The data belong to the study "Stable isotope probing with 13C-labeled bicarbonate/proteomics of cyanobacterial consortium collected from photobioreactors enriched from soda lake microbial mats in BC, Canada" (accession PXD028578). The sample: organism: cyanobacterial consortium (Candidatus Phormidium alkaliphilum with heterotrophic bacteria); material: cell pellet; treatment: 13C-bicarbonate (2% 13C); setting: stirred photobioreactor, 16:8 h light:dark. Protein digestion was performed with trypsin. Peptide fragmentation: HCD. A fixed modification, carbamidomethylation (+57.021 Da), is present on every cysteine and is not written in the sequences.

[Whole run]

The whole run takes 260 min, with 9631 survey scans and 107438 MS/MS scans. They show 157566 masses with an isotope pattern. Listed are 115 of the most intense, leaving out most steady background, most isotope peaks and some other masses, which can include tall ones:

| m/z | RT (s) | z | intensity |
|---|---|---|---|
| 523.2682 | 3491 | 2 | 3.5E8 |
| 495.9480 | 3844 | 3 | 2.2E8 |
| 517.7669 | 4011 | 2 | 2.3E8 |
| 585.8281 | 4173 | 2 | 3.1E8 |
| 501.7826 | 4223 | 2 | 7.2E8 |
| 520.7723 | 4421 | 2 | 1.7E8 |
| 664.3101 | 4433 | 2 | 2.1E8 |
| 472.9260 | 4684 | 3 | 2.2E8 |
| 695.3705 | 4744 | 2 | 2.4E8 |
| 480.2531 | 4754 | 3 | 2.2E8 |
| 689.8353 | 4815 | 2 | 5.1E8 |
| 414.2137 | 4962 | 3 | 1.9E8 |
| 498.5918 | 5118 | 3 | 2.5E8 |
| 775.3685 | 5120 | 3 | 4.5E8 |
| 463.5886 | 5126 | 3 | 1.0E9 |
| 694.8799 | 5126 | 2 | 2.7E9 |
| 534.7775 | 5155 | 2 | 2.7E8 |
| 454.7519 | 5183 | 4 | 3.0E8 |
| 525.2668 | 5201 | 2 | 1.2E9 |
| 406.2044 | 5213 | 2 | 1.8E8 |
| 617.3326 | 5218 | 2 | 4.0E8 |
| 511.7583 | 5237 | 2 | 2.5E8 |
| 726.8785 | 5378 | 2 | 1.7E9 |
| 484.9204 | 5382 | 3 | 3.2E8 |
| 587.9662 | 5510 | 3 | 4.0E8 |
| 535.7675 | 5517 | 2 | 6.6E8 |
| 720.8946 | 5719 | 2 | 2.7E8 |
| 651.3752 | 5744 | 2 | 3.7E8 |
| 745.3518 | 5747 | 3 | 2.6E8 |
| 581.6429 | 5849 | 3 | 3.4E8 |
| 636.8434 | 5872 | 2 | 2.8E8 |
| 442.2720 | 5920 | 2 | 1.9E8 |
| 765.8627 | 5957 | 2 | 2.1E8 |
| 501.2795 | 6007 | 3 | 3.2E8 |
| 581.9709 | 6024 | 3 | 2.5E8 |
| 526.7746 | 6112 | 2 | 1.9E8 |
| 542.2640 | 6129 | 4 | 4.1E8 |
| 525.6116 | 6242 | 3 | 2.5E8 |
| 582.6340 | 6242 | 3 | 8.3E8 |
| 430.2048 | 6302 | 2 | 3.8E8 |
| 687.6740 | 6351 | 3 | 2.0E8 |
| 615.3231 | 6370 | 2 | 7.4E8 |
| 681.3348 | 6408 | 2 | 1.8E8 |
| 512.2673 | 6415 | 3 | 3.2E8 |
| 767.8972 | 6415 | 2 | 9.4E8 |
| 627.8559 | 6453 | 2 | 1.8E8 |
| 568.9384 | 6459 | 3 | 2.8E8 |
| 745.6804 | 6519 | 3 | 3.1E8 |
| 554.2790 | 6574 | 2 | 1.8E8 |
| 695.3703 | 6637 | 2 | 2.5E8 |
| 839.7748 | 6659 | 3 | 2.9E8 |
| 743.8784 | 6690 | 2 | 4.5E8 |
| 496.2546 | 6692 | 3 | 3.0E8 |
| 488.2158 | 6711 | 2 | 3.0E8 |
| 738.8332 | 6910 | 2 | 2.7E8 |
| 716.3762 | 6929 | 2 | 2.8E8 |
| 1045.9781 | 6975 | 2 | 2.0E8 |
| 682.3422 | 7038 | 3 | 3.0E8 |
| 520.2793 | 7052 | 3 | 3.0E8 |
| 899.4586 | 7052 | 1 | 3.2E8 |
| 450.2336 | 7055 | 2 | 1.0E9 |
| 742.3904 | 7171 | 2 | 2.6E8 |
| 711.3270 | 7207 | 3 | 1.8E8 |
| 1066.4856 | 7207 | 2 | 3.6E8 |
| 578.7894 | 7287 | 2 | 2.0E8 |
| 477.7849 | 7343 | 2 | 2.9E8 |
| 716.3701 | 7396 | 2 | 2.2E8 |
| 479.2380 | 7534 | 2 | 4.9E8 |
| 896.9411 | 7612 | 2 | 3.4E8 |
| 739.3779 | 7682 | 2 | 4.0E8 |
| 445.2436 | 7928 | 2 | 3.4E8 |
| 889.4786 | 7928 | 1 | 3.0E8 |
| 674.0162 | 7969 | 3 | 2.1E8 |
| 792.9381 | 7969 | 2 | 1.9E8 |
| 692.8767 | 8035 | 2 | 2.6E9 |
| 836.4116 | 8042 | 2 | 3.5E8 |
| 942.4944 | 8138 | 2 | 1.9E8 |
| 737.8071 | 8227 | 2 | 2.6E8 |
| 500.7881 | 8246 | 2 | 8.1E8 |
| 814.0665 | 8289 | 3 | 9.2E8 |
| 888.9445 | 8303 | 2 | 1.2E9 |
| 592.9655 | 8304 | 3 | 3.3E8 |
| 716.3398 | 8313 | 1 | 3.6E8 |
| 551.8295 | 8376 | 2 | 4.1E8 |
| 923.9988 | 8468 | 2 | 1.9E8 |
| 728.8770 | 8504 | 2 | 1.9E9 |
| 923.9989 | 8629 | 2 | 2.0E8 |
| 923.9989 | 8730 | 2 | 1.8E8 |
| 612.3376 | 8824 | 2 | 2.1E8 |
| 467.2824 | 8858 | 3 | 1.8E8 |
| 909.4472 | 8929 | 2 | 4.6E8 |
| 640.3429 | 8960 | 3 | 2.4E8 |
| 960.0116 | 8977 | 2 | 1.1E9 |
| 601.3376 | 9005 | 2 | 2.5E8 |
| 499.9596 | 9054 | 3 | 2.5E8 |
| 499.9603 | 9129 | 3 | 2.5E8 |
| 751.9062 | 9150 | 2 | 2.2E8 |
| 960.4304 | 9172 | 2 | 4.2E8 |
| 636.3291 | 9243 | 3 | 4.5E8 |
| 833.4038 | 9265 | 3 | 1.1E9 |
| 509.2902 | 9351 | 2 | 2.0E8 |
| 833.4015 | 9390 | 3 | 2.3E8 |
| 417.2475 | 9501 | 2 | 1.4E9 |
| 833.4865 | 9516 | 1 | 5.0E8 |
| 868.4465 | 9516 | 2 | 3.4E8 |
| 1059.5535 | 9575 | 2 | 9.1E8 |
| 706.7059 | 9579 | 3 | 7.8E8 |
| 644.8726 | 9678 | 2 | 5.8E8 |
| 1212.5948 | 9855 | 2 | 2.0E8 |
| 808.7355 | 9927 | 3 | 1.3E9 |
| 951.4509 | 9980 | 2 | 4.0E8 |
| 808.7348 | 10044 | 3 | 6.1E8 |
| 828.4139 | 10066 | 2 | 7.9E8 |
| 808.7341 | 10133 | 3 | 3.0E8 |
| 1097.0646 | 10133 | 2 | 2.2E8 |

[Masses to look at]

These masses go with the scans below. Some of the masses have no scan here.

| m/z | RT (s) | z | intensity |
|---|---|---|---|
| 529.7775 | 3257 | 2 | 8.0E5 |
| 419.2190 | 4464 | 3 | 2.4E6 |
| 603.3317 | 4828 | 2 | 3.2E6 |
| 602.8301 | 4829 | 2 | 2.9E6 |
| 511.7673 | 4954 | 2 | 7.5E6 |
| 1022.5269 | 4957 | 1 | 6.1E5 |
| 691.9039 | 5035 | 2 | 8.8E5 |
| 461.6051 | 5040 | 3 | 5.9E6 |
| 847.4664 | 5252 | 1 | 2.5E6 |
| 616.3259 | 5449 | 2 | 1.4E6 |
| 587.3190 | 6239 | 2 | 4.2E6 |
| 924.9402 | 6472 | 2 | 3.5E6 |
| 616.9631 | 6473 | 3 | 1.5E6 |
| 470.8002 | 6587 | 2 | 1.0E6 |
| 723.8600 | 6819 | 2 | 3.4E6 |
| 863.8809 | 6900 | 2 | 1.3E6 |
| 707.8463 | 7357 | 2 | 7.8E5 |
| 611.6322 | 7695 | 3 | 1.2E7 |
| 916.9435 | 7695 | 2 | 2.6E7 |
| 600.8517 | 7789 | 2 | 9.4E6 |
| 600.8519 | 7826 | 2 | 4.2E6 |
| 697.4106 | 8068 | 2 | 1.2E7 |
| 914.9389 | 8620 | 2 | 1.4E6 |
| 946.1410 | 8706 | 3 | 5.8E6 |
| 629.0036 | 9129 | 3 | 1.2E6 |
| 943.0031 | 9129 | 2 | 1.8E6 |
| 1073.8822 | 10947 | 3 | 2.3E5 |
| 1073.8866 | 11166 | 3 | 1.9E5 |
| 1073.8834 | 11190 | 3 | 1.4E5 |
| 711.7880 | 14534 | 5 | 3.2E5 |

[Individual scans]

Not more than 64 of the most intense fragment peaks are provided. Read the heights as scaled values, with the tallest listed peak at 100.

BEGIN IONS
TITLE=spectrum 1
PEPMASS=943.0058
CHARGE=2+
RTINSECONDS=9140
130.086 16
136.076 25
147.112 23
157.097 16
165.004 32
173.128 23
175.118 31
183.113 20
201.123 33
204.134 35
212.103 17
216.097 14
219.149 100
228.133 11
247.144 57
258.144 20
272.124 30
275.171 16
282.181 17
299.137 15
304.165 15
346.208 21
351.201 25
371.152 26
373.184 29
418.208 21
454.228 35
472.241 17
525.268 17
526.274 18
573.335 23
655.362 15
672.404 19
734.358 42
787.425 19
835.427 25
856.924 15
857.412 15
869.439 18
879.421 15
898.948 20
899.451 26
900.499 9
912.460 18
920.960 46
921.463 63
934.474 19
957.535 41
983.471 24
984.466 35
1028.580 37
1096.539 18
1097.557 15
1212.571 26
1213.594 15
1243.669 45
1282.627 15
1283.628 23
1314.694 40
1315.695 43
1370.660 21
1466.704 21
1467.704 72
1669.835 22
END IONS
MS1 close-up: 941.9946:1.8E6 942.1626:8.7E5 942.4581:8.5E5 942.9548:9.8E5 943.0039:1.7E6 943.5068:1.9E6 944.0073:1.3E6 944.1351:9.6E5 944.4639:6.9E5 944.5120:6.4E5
Candidate: VTVGDVASQAGLDVNLAQK (very strong, 99%)
Fragment annotation: y1 (147.112); y2 (275.171); y3 (346.208); y5 (573.335); y6 (672.404); y7 (787.425); y8 (900.499); y9 (957.535); y10 (1028.580); y12 (1243.669); y13 (1314.694); b2 (201.123); b5 (472.241); b13 (1213.594); y1-NH3 (130.086); y2-NH3 (258.144); b2-H2O (183.113); b3-H2O (282.181); b5-H2O (454.228); a2 (173.128); prec-NH3²⁺ (934.474); int. VGD (272.124); y13 13C (1315.695)

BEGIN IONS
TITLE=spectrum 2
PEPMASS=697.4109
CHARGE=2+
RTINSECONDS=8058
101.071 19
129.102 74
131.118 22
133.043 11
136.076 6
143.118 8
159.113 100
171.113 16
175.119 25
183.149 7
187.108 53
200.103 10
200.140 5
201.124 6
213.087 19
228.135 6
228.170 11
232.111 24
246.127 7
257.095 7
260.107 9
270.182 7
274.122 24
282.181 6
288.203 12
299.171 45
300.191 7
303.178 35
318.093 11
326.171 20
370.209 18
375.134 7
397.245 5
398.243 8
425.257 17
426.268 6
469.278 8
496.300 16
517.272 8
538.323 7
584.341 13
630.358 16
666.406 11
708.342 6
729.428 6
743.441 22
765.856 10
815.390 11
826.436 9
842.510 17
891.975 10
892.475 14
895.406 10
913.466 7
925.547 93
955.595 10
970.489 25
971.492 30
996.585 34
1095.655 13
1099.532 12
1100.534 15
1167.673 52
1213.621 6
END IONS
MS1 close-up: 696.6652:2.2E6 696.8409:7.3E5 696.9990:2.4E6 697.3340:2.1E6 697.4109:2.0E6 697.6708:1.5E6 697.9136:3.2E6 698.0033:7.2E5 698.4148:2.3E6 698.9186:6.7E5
Candidate: VAQVAPVAAAVLER (strong, 90%)
Fragment annotation: y1 (175.119); y7 (729.428); y9 (925.547); y10 (996.585); y11 (1095.655); b2 (171.113); b3 (299.171); b4 (398.243); b5 (469.278); a2 (143.118); int. AQVA (370.209); Imm-Q (101.071)
Looks chimeric with: KVPDIVILVDQR (2+, m/z 697.92): b2 (228.170); y2 (303.178); y4 (517.272); y5 (630.358); y6 (743.441); y7 (842.510); y8 (955.595); y10 (1167.673)

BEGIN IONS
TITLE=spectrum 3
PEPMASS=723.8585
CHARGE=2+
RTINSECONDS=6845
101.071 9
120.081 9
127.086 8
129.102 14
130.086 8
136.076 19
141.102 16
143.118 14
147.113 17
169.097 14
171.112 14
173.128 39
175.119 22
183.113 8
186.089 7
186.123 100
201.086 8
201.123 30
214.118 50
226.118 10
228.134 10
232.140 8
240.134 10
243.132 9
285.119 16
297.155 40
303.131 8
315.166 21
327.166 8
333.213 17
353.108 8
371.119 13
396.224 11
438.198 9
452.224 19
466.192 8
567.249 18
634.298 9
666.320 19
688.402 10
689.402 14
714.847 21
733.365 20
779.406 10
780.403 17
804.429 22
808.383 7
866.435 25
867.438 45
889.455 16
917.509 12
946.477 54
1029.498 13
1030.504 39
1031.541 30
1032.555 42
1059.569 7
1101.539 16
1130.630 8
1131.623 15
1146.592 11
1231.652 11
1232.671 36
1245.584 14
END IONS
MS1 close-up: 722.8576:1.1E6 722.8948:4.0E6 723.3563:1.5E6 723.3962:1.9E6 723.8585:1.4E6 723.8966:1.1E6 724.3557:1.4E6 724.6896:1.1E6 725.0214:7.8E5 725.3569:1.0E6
Candidate: QGDSLGGVVECVAR (strong, 90%)
Fragment annotation: y1 (175.119); y5 (634.298); y6 (733.365); y8 (889.455); y9 (946.477); y10 (1059.569); y11 (1146.592); b2 (186.089); b4-NH3 (371.119); a1 (101.071); prec-H2O²⁺ (714.847)
Looks chimeric with: LSGSAYSLVDYNR (2+, m/z 722.86): b2 (201.123); y3 (452.224); y4 (567.249); y5 (666.320); y6 (779.406); y7 (866.435); y8 (1029.498)

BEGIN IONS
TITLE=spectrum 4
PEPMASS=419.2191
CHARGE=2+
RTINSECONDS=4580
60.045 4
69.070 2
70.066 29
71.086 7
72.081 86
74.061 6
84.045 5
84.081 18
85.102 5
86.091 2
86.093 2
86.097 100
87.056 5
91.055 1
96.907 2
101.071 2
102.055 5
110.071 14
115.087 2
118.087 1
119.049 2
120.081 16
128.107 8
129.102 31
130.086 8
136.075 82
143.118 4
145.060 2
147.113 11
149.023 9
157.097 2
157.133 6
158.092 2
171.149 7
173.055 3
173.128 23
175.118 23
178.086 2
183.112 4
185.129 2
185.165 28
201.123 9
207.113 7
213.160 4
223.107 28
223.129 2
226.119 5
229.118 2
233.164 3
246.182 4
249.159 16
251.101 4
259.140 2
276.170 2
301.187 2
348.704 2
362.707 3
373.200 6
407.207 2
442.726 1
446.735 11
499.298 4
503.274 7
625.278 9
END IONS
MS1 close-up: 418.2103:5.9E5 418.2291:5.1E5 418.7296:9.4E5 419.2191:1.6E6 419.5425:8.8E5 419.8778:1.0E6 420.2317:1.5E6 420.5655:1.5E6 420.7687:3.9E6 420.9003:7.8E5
Candidate: LVSMMTR (weak, 40%)
Fragment annotation: y1 (175.118); y3 (407.207); y5 (625.278); b2 (213.160); y1-NH3 (158.092); y2-NH3 (259.140); a2 (185.165); Imm-S (60.045); Imm-V (72.081); Imm-T (74.061); Imm-L/I (86.097)

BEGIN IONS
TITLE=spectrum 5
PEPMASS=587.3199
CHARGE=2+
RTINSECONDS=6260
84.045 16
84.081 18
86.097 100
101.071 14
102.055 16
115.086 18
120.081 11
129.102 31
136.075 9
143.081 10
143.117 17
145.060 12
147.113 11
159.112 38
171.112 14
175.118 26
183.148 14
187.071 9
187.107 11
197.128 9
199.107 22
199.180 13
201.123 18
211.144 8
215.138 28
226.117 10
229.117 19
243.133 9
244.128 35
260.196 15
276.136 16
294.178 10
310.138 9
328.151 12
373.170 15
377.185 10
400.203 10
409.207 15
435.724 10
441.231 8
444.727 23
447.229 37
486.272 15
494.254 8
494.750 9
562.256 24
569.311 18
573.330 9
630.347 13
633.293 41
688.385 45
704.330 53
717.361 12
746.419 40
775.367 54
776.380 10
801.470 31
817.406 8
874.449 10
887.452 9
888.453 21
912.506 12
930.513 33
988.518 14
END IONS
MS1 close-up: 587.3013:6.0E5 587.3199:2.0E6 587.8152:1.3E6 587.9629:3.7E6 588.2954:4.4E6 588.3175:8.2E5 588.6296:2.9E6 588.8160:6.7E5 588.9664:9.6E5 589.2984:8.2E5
Candidate: SGVELTPTELK (very strong, 99%)
Fragment annotation: y1 (147.113); y2 (260.196); y6 (688.385); y7 (801.470); y8 (930.513); b2 (145.060); b3 (244.128); b4 (373.170); y1-H2O (129.102); y8-H2O (912.506); b3-H2O (226.117); int. PTE-H2O (310.138); int. PTE (328.151); int. ELTP (441.231); Imm-E-H2O (84.045); Imm-K-NH3 (84.081); Imm-L/I (86.097); Imm-E (102.055)
Looks chimeric with: M(ox)KTPLTEAVAAADSQGR (3+, m/z 587.96): y1 (175.118); b2 (276.136); b3 (377.185); y4 (447.229); y5 (562.256); y6 (633.293); y7 (704.330); y8 (775.367); b7 (817.406); b8 (888.453)

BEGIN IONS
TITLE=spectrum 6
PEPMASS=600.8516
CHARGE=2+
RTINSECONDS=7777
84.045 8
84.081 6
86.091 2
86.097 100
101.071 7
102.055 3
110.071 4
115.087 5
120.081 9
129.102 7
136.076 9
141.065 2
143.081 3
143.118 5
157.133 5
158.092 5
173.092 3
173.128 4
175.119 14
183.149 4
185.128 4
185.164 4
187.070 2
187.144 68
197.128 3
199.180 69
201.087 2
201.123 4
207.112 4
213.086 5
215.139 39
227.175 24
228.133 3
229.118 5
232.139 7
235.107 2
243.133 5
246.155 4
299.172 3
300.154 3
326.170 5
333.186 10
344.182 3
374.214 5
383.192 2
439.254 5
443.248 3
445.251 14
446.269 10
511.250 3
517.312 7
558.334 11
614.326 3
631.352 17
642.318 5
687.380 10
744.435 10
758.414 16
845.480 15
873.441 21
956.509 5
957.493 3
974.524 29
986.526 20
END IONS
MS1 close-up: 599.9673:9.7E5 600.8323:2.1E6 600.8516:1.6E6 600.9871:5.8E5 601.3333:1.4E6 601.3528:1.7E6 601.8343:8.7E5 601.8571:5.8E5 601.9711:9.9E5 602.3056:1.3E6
Candidate: LIETLNAITGR (very strong, 99%)
Fragment annotation: y1 (175.119); y2 (232.139); y3 (333.186); y4 (446.269); y5 (517.312); y6 (631.352); y7 (744.435); y8 (845.480); y9 (974.524); b2 (227.175); y1-NH3 (158.092); y6-NH3 (614.326); y9-H2O (956.509); y9-NH3 (957.493); b4-H2O (439.254); a2 (199.180); int. AI-CO (157.133); int. AI (185.128); int. TL-CO (187.144); int. TL-H2O (197.128); int. TL (215.139); int. LN (228.133); int. IE (243.133); int. LNA (299.172); int. IET-H2O (326.170); int. IET (344.182); Imm-E-H2O (84.045); Imm-L/I (86.097); Imm-E (102.055)

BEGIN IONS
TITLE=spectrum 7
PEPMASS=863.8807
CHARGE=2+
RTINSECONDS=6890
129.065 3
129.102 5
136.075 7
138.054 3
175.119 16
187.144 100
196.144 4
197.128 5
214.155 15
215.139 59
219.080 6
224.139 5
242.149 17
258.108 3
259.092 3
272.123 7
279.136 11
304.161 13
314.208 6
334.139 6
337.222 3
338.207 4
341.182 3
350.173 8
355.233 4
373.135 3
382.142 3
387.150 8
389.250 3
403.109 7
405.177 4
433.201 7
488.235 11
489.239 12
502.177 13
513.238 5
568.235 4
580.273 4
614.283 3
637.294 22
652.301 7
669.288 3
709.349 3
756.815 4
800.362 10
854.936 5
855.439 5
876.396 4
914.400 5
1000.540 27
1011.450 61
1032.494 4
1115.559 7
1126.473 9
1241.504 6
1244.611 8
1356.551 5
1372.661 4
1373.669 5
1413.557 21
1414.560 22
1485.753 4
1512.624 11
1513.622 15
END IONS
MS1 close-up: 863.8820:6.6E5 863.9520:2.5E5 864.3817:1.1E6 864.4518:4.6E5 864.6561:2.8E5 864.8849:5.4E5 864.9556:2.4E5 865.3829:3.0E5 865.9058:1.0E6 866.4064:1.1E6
Candidate: TIVGDDDPNYGFEER (very strong, 99%)
Fragment annotation: y1 (175.119); y2 (304.161); y3 (433.201); y4 (580.273); y5 (637.294); y6 (800.362); y7 (914.400); y8 (1011.450); y9 (1126.473); y10 (1241.504); y12 (1413.557); y13 (1512.624); y13²⁺ (756.815); b2 (215.139); b3 (314.208); b2-H2O (197.128); a2 (187.144); int. EE (259.092); int. VGD (272.123); int. GFE (334.139); int. VGDD (387.150); int. GDDD (403.109); Imm-Y (136.075); y12 13C (1414.560); y13 13C (1513.622)

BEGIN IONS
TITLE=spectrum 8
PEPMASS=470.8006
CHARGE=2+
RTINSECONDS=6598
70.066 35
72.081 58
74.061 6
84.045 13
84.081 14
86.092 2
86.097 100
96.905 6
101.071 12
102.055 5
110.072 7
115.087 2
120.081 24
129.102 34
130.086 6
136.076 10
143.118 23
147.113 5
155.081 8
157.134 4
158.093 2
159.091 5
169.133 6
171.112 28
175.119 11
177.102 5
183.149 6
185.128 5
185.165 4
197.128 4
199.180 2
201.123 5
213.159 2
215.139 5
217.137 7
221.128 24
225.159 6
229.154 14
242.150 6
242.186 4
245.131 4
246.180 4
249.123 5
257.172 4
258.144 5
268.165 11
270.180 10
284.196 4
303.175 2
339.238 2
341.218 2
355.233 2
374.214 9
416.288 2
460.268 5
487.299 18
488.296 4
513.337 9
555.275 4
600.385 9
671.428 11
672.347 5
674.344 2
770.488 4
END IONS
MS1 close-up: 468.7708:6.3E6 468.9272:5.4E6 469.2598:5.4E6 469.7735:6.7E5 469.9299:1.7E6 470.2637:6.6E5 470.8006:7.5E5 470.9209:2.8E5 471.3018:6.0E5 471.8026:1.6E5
Candidate: VAVAILAAGR (very strong, 99%)
Fragment annotation: y1 (175.119); y3 (303.175); y4 (374.214); y5 (487.299); y6 (600.385); y8 (770.488); b2 (171.112); b3 (270.180); b4 (341.218); y1-NH3 (158.093); a2 (143.118); a3 (242.186); int. AI-CO (157.134); int. AI (185.128); int. AVA (242.150); int. VAI (284.196); int. AVAI (355.233); Imm-V (72.081); Imm-L/I (86.097)

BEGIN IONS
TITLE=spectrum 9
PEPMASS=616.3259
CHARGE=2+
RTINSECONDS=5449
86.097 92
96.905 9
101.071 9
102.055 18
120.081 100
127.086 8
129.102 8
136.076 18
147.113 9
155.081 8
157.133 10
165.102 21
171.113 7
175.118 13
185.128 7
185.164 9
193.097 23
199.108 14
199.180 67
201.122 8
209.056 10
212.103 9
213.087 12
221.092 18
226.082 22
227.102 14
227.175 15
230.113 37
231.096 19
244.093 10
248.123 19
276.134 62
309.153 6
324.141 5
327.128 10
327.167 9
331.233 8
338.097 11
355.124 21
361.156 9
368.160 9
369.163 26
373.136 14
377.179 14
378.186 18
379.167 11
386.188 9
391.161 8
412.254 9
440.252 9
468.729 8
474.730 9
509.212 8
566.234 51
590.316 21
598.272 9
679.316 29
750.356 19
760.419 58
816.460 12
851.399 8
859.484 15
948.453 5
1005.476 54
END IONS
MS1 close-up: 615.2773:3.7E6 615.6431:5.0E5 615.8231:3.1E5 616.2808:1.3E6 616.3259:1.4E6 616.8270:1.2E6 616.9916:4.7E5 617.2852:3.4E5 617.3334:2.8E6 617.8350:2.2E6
Candidate: IIGPTAIGSSCR (very strong, 99%)
Fragment annotation: y1 (175.118); y4 (509.212); y5 (566.234); y6 (679.316); y7 (750.356); y8 (851.399); y9 (948.453); y9²⁺ (474.730); y10 (1005.476); b2 (227.175); a2 (199.180); int. GPTA (327.167); int. PTAIG (440.252); Imm-L/I (86.097)

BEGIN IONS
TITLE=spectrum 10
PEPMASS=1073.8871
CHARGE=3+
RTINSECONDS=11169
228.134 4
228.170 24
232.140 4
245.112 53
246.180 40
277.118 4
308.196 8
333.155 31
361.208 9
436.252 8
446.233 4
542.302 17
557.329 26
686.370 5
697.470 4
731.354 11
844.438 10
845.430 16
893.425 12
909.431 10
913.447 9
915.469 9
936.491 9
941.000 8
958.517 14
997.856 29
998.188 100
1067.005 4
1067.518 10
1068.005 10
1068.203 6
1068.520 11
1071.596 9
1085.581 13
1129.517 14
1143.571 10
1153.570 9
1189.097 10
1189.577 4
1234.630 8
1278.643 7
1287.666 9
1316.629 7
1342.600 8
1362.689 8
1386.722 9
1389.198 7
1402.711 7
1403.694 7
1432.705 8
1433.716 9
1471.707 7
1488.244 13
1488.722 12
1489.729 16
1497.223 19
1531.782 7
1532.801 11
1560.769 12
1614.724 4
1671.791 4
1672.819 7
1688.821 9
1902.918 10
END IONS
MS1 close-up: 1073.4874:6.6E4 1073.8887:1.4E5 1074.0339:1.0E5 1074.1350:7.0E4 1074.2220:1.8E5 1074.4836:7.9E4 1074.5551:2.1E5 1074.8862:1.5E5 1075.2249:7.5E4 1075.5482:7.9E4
Candidate: VKSE(me)SGEIAGIFEAVQASDTDLGSKEPVDVK (weak, 45%) or VKSESGE(me)IAGIFEAVQASDTDLGSKEPVDVK (weak, 40%)
Too few site-determining ions to place the modification firmly.
Fragment annotation under the best match: y2 (246.180); y3 (361.208); y5 (557.329); y6 (686.370); y9 (958.517); y10 (1071.596); y12 (1287.666); y13 (1402.711); y14 (1489.729); y15 (1560.769); y16 (1688.821); b2 (228.170); b7 (731.354); b8 (844.438); b9 (915.469); b11 (1085.581); b14 (1432.705); b15 (1531.782); y14-H2O (1471.707); y16-NH3 (1671.791); prec-NH3³⁺ (1068.203); b14 13C (1433.716)

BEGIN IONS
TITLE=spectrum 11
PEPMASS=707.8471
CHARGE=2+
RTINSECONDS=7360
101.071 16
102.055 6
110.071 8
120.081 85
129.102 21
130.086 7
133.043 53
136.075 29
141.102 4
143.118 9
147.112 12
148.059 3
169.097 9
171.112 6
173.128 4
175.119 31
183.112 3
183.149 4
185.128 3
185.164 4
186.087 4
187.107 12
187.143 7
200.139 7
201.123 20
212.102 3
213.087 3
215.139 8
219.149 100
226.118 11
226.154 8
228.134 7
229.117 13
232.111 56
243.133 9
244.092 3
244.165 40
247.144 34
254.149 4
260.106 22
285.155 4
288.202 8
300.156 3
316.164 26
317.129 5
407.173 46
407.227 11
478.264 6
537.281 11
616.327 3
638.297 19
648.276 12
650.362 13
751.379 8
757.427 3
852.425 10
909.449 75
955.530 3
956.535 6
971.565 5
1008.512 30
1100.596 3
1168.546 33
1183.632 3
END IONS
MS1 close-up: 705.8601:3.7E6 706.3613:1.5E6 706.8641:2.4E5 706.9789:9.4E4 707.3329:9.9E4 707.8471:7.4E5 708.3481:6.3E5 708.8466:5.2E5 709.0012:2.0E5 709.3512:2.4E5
Candidate: FVCVGTICAYPK (very strong, 99%)
Fragment annotation: y1 (147.112); y2 (244.165); y3 (407.227); y4 (478.264); y5 (638.297); y6 (751.379); y7 (852.425); y8 (909.449); y9 (1008.512); y10 (1168.546); b2 (247.144); b3 (407.173); y1-H2O (129.102); y1-NH3 (130.086); y2-H2O (226.154); a2 (219.149); int. TI-CO (187.143); int. TI (215.139); int. VC-CO (232.111); int. VC (260.106); int. CVG (317.129); Imm-F (120.081); Imm-C(cam) (133.043); Imm-Y (136.075)

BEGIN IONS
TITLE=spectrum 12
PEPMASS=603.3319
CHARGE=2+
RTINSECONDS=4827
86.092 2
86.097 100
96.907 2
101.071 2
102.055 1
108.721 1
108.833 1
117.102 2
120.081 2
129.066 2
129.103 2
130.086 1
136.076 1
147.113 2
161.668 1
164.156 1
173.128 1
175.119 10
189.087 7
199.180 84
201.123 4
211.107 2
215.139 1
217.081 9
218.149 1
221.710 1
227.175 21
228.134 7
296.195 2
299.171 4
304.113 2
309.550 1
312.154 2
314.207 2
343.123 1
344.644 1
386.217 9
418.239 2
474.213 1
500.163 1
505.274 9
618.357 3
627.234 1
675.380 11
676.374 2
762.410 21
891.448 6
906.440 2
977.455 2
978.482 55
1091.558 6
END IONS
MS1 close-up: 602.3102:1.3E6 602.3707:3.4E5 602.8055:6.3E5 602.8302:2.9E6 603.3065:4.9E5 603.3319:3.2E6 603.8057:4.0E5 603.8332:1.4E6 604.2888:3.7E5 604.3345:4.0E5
Candidate: IISESGISSGVR as its M+1 isotope (very strong, 99%)
Fragment annotation: y1 (175.119); y4 (418.239); y5 (505.274); y6 (618.357); y7 (675.380); y8 (762.410); y9 (891.448); y10 (978.482); y11 (1091.558); b2 (227.175); b3 (314.207); b3-H2O (296.195); a2 (199.180); int. IS-CO (173.128); int. SE-CO (189.087); int. IS (201.123); int. SE (217.081); int. SES (304.113); Imm-L/I (86.097); Imm-E (102.055)

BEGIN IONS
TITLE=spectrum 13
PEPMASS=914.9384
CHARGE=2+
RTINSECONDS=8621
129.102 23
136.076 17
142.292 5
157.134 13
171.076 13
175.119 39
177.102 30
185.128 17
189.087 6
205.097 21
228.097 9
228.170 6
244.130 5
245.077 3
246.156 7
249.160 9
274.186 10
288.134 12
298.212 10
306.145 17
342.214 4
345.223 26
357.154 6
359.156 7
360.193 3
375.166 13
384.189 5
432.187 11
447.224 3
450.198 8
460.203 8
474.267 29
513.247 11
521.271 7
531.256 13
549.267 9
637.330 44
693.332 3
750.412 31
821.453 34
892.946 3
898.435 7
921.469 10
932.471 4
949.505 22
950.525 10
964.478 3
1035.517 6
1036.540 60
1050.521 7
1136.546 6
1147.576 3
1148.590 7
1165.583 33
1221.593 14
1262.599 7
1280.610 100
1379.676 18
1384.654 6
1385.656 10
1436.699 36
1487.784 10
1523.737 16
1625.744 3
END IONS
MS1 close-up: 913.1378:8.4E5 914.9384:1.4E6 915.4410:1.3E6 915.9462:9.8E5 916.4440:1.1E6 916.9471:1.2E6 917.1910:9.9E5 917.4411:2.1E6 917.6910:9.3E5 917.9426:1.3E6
Candidate: GFTSGVDESQALYEAVR (very strong, 99%)
Fragment annotation: y1 (175.119); y2 (274.186); y3 (345.223); y4 (474.267); y5 (637.330); y6 (750.412); y7 (821.453); y8 (949.505); y9 (1036.540); y10 (1165.583); y11 (1280.610); y12 (1379.676); y13 (1436.699); y14 (1523.737); b2 (205.097); b3 (306.145); b5 (450.198); b6 (549.267); y10-H2O (1147.576); y11-H2O (1262.599); b3-H2O (288.134); b4-H2O (375.166); b5-H2O (432.187); b6-H2O (531.256); a2 (177.102); a6 (521.271); int. AL-CO (157.134); int. TS-H2O (171.076); int. AL (185.128); int. TS (189.087); int. SGV (244.130); int. DE (245.077); int. SGVD (359.156); Imm-Y (136.076)

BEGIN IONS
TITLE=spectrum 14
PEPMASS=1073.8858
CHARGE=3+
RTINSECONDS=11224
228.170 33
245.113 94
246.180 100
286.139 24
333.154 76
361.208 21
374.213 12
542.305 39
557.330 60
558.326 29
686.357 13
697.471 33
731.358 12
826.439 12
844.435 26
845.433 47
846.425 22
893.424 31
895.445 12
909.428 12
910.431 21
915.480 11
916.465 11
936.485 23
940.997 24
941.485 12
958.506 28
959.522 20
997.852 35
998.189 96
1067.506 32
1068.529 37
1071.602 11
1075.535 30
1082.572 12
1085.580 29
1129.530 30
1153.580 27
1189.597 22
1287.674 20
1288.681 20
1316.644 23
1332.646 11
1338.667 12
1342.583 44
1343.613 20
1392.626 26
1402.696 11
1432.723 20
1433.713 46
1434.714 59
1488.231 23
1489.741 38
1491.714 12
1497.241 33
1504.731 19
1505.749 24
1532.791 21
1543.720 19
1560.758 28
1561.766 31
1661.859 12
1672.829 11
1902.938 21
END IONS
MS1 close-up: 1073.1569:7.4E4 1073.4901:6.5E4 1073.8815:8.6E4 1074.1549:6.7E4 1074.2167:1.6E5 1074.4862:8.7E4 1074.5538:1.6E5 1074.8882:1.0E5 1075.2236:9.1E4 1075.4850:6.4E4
Candidate: VKSESGE(me)IAGIFEAVQASDTDLGSKEPVDVK (very weak, 20%) or VKSE(me)SGEIAGIFEAVQASDTDLGSKEPVDVK (very weak, 20%)
Too few site-determining ions to place the modification firmly.
Fragment annotation under the best match: y2 (246.180); y3 (361.208); y5 (557.330); y9 (958.506); y10 (1071.602); y12 (1287.674); y13 (1402.696); y14 (1489.741); y15 (1560.758); b2 (228.170); b7 (731.358); b8 (844.435); b9 (915.480); b11 (1085.580); b14 (1432.723); y9-NH3 (941.485); y15-NH3 (1543.720); y29-NH3²⁺ (1488.231); b6-NH3²⁺ (286.139); b8-H2O (826.439); y12 13C (1288.681); y15 13C (1561.766)

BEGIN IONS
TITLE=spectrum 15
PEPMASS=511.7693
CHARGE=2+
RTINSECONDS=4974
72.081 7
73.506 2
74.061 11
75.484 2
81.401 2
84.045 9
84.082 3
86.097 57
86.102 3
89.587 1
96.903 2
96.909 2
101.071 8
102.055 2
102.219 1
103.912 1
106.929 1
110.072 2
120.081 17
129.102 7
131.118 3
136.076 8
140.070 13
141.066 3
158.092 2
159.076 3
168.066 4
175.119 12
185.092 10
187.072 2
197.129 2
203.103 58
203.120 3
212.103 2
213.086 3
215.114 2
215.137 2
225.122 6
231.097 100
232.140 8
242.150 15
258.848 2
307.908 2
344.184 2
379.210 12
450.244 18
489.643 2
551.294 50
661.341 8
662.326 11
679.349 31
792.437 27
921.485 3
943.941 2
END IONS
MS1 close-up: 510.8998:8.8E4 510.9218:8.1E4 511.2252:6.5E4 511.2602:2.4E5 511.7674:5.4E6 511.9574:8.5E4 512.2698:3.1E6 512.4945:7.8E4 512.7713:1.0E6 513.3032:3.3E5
Candidate: TEIQTAFGR (very strong, 99%)
Fragment annotation: y1 (175.119); y2 (232.140); y3 (379.210); y4 (450.244); y5 (551.294); y6 (679.349); y7 (792.437); y8 (921.485); b2 (231.097); b3 (344.184); y1-NH3 (158.092); y2-NH3 (215.114); y6-H2O (661.341); y6-NH3 (662.326); b2-H2O (213.086); a1 (74.061); a2 (203.103); int. IQ (242.150); Imm-E-H2O (84.045); Imm-L/I (86.097); Imm-Q (101.071); Imm-E (102.055); Imm-F (120.081)

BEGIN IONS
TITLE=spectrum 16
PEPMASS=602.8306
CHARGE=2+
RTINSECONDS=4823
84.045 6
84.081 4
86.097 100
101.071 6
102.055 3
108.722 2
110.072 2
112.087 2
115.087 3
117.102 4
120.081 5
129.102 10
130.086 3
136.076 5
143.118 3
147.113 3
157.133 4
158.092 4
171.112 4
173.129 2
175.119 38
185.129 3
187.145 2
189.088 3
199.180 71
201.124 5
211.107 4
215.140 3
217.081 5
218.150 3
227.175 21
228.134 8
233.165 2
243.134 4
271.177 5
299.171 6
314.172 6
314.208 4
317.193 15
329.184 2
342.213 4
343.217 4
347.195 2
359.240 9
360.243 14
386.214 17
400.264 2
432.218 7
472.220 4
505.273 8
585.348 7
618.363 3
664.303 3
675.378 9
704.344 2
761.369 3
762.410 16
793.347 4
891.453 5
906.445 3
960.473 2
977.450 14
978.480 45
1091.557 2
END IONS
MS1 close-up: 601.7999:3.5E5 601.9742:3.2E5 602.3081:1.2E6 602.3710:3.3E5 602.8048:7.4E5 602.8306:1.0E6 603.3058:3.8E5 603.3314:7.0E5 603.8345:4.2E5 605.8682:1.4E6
Candidate: IISESGISSGVR (very strong, 99%)
Fragment annotation: y1 (175.119); y5 (505.273); y7 (675.378); y8 (762.410); y9 (891.453); y10 (978.480); b2 (227.175); b3 (314.208); y1-NH3 (158.092); y7-H2O²⁺ (329.184); y10-H2O (960.473); a2 (199.180); int. GI-CO (143.118); int. GI (171.112); int. IS-CO (173.129); int. SE-CO (189.088); int. IS (201.124); int. SE (217.081); Imm-E-H2O (84.045); Imm-L/I (86.097); Imm-E (102.055); Imm-R-NH3 (112.087)

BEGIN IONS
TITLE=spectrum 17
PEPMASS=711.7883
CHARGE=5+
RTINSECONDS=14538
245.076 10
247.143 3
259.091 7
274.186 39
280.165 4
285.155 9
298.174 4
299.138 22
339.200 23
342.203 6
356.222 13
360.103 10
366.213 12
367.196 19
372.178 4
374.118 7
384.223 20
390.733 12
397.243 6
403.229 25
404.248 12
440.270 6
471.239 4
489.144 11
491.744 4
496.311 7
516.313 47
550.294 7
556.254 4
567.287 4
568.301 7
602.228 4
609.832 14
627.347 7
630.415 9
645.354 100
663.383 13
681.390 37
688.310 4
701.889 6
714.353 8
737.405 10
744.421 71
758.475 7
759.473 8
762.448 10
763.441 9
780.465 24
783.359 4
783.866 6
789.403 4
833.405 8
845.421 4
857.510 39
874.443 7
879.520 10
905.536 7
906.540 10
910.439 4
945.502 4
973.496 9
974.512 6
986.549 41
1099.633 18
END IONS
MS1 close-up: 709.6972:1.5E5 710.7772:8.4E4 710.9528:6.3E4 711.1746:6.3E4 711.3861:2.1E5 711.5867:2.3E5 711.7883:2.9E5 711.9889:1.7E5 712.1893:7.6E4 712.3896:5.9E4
Candidate: not identified

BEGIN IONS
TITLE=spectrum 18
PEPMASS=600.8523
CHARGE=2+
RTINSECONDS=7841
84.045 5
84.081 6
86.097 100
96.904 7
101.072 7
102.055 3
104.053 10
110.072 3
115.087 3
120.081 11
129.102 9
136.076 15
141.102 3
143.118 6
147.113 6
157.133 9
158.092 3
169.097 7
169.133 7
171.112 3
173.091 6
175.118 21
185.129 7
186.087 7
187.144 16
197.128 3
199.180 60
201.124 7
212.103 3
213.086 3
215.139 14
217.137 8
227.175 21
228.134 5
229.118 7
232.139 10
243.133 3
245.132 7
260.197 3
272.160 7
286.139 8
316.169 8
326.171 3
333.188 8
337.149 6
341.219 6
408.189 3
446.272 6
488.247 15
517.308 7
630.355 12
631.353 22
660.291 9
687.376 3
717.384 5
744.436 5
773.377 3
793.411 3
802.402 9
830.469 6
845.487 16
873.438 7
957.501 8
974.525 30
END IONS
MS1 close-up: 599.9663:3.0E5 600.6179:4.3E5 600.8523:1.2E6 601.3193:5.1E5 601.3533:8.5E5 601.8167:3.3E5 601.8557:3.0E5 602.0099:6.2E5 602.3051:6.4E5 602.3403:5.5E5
The same precursor as scan 6. Shared peaks include that scan's y2, y3, y4, y5, y6, y7, y8 and y9.
Candidate: LIETLNAITGR (very strong, 99%)
Fragment annotation: y1 (175.118); y2 (232.139); y3 (333.188); y4 (446.272); y5 (517.308); y6 (631.353); y7 (744.436); y8 (845.487); y9 (974.525); b2 (227.175); y1-NH3 (158.092); y9-NH3 (957.501); a2 (199.180); int. AI-CO (157.133); int. AI (185.129); int. NA (186.087); int. TL-CO (187.144); int. TL-H2O (197.128); int. TL (215.139); int. LN (228.134); int. IE (243.133); int. ITG (272.160); Imm-E-H2O (84.045); Imm-L/I (86.097); Imm-E (102.055)

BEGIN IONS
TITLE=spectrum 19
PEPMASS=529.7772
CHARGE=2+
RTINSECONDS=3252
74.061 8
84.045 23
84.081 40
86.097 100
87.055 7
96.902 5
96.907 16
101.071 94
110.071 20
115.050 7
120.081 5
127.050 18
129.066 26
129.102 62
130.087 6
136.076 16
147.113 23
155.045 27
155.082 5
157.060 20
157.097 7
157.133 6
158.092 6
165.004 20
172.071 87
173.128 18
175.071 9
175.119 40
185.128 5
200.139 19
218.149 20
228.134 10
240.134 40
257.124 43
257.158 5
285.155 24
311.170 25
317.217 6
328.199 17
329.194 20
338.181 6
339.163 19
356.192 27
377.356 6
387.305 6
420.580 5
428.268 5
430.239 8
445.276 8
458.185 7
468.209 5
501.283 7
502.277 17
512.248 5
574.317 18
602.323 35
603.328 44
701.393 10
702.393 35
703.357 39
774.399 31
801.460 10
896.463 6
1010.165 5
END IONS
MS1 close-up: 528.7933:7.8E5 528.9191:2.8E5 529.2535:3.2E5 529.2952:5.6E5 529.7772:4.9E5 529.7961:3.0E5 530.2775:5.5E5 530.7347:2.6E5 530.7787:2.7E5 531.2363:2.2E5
Candidate: GNLAEEGAVAK (very strong, 99%)
Fragment annotation: y1 (147.113); y2 (218.149); y3 (317.217); y5 (445.276); y6 (574.317); y7 (703.357); y8 (774.399); b2 (172.071); b3 (285.155); b4 (356.192); y1-H2O (129.102); y1-NH3 (130.087); y2-H2O (200.139); b2-NH3 (155.045); b4-H2O (338.181); b4-NH3 (339.163); b5-NH3 (468.209); a3 (257.158); a4 (328.199); int. GAV (228.134); Imm-E-H2O (84.045); Imm-K-NH3 (84.081); Imm-L/I (86.097); Imm-N (87.055)
Looks chimeric with: GAQVVTATPGR (2+, m/z 528.79): b2 (129.066); y1 (175.119); b3 (257.124); y3 (329.194); y4 (430.239); y6 (602.323); y7 (701.393)

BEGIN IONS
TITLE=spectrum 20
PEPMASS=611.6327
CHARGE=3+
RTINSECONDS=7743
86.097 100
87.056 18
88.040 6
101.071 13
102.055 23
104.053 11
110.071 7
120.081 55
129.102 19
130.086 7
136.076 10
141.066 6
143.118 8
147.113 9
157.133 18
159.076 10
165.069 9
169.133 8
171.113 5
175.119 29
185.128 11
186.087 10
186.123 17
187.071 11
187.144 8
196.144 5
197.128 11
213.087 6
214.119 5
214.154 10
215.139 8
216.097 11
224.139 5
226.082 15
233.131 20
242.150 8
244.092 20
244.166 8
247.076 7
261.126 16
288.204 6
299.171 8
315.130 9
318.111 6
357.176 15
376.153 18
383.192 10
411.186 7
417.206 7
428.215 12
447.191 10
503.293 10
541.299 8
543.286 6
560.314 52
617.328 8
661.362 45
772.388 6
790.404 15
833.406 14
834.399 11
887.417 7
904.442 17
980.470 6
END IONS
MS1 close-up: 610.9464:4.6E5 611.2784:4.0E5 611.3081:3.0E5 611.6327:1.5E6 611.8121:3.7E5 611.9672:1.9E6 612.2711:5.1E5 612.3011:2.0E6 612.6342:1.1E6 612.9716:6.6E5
Candidate: LANELMDAANETGNTIR (very strong, 99%)
Fragment annotation: y1 (175.119); y2 (288.204); y4 (503.293); y5 (560.314); y6 (661.362); y7 (790.404); y8 (904.442); b2 (185.128); b3 (299.171); b4 (428.215); b5 (541.299); y3-H2O²⁺ (186.123); y5-NH3 (543.286); y7-H2O (772.388); y8-NH3 (887.417); b4-NH3 (411.186); a2 (157.133); int. TG-H2O (141.066); int. TG (159.076); int. AN (186.087); int. DA (187.071); int. TI-CO (187.144); int. TI-H2O (197.128); int. TI (215.139); int. NT (216.097); int. NE-H2O (226.082); int. NE (244.092); int. MD (247.076); int. ANE (315.130); int. MDA (318.111); int. NEL (357.176); Imm-L/I (86.097); Imm-N (87.056); Imm-D (88.040); Imm-E (102.055); Imm-M (104.053)

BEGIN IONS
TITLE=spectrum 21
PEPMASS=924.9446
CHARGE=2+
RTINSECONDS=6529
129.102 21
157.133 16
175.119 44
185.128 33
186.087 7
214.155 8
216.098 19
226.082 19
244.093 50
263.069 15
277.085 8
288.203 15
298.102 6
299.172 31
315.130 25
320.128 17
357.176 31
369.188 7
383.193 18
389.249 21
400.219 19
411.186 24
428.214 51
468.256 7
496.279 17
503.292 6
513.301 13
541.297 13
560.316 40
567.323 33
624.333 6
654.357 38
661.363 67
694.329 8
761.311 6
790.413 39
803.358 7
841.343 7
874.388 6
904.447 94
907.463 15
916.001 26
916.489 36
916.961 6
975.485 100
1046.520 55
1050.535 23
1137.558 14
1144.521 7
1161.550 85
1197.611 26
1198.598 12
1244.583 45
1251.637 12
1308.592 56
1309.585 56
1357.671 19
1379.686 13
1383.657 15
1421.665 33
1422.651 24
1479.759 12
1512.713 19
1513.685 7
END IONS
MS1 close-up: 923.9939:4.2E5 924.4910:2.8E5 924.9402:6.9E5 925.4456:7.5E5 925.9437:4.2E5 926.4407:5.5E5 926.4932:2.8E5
Compared with scan 20, this peptide measures about 16.00 Da heavier. Shared peaks include scan 20's b5, y1, y2, y4, y5, y6, y7 and y8.
Candidate: LANELM(ox)DAANETGNTIR (very strong, 99%)
Fragment annotation: y1 (175.119); y2 (288.203); y3 (389.249); y4 (503.292); y5 (560.316); y6 (661.363); y7 (790.413); y8 (904.447); y9 (975.485); y10 (1046.520); y11 (1161.550); y12 (1308.592); y13 (1421.665); b2 (185.128); b3 (299.172); b4 (428.214); b5 (541.297); b7 (803.358); b8 (874.388); y11-NH3 (1144.521); y12-CH4SO (1244.583); y13-CH4SO (1357.671); b4-NH3 (411.186); b6-CH4SO (624.333); a2 (157.133); a4 (400.219); a5 (513.301); int. AN (186.087); int. NT (216.098); int. NE-H2O (226.082); int. NE (244.093); int. M(ox)D (263.069); int. ANE (315.130); int. NEL (357.176); y12 13C (1309.585)

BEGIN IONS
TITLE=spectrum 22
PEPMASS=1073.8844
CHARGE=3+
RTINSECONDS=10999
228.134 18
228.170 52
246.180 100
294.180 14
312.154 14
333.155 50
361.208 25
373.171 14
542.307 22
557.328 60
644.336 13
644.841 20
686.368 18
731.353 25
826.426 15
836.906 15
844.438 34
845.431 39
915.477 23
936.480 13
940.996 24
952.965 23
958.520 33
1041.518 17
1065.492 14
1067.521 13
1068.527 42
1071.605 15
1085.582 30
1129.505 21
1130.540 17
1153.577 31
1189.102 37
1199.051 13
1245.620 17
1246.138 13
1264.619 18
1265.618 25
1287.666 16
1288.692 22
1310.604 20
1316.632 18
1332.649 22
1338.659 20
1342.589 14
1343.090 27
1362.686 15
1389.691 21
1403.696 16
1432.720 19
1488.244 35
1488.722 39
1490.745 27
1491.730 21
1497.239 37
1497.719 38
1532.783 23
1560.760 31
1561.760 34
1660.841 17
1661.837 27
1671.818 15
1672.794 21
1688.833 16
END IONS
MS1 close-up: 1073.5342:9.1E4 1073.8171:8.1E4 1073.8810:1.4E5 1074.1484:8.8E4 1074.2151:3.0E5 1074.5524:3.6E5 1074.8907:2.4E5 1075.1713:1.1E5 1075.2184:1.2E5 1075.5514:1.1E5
Candidate: VKSESGE(me)IAGIFEAVQASDTDLGSKEPVDVK (weak, 40%) or VKSE(me)SGEIAGIFEAVQASDTDLGSKEPVDVK (weak, 40%)
Too few site-determining ions to place the modification firmly.
Fragment annotation under the best match: y2 (246.180); y3 (361.208); y5 (557.328); y6 (686.368); y9 (958.520); y10 (1071.605); y12 (1287.666); y12²⁺ (644.336); y15 (1560.760); y16 (1688.833); b2 (228.170); b7 (731.353); b8 (844.438); b9 (915.477); b11 (1085.582); b14 (1432.720); y16-NH3 (1671.818); b8-H2O (826.426); int. PVD (312.154); int. DLGS (373.171); y15 13C (1561.760)

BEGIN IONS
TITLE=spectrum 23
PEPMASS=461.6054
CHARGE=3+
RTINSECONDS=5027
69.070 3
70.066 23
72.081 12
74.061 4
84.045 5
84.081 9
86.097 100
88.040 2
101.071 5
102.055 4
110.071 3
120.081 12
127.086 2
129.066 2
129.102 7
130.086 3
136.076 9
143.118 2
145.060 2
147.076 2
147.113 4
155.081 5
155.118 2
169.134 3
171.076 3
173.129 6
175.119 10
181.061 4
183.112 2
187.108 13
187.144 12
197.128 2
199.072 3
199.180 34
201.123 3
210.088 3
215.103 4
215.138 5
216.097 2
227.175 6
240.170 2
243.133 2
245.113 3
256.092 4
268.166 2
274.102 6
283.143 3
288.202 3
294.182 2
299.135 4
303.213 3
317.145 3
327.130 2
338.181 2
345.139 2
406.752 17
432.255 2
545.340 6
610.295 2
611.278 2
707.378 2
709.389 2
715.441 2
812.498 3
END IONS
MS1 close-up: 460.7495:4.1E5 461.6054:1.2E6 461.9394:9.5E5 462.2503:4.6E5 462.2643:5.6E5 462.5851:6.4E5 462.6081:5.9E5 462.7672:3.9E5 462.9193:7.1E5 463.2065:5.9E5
Candidate: LIESGAPGIIERK (very strong, 99%)
Fragment annotation: y1 (147.113); y1²⁺ (74.061); y2 (303.213); y3 (432.255); y4 (545.340); y6 (715.441); y7 (812.498); y7²⁺ (406.752); b2 (227.175); y1-H2O (129.102); y1-NH3 (130.086); a2 (199.180); int. GA-CO (101.071); int. PG-CO (127.086); int. GA (129.066); int. SG (145.060); int. PG (155.081); int. IE-CO (215.138); int. SGA (216.097); int. IE (243.133); int. ESG-H2O (256.092); int. PGI (268.166); int. ESG (274.102); int. ESGA (345.139); Imm-P (70.066); Imm-E-H2O (84.045); Imm-K-NH3 (84.081); Imm-L/I (86.097); Imm-E (102.055)

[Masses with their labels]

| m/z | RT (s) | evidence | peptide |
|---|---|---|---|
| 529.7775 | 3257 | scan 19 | GNLAEEGAVAK |
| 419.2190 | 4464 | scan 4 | LVSMMTR (only a guess) |
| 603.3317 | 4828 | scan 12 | IISESGISSGVR as its M+1 isotope |
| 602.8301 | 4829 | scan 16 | IISESGISSGVR |
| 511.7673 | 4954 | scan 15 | TEIQTAFGR |
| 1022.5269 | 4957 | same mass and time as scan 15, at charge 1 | TEIQTAFGR |
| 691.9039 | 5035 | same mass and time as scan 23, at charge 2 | LIESGAPGIIERK |
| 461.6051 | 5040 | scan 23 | LIESGAPGIIERK |
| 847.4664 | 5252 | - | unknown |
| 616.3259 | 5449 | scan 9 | IIGPTAIGSSCR |
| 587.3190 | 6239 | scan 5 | SGVELTPTELK |
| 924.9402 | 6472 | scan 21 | LANELM(ox)DAANETGNTIR |
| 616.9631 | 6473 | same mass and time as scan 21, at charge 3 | LANELM(ox)DAANETGNTIR |
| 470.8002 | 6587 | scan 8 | VAVAILAAGR |
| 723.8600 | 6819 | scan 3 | QGDSLGGVVECVAR |
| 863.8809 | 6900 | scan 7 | TIVGDDDPNYGFEER |
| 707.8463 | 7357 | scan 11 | FVCVGTICAYPK |
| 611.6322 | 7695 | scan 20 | LANELMDAANETGNTIR |
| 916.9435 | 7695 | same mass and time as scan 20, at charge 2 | LANELMDAANETGNTIR |
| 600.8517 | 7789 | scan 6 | LIETLNAITGR |
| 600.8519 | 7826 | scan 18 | LIETLNAITGR |
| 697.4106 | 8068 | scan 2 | VAQVAPVAAAVLER |
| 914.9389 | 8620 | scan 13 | GFTSGVDESQALYEAVR |
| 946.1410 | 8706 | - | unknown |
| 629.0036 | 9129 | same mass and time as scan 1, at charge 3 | VTVGDVASQAGLDVNLAQK |
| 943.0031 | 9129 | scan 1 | VTVGDVASQAGLDVNLAQK |
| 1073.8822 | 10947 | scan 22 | VKSESGE(me)IAGIFEAVQASDTDLGSKEPVDVK (site uncertain) |
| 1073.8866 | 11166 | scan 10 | VKSE(me)SGEIAGIFEAVQASDTDLGSKEPVDVK (site uncertain) |
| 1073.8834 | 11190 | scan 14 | VKSESGE(me)IAGIFEAVQASDTDLGSKEPVDVK (only a guess) |
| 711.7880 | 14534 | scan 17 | unknown |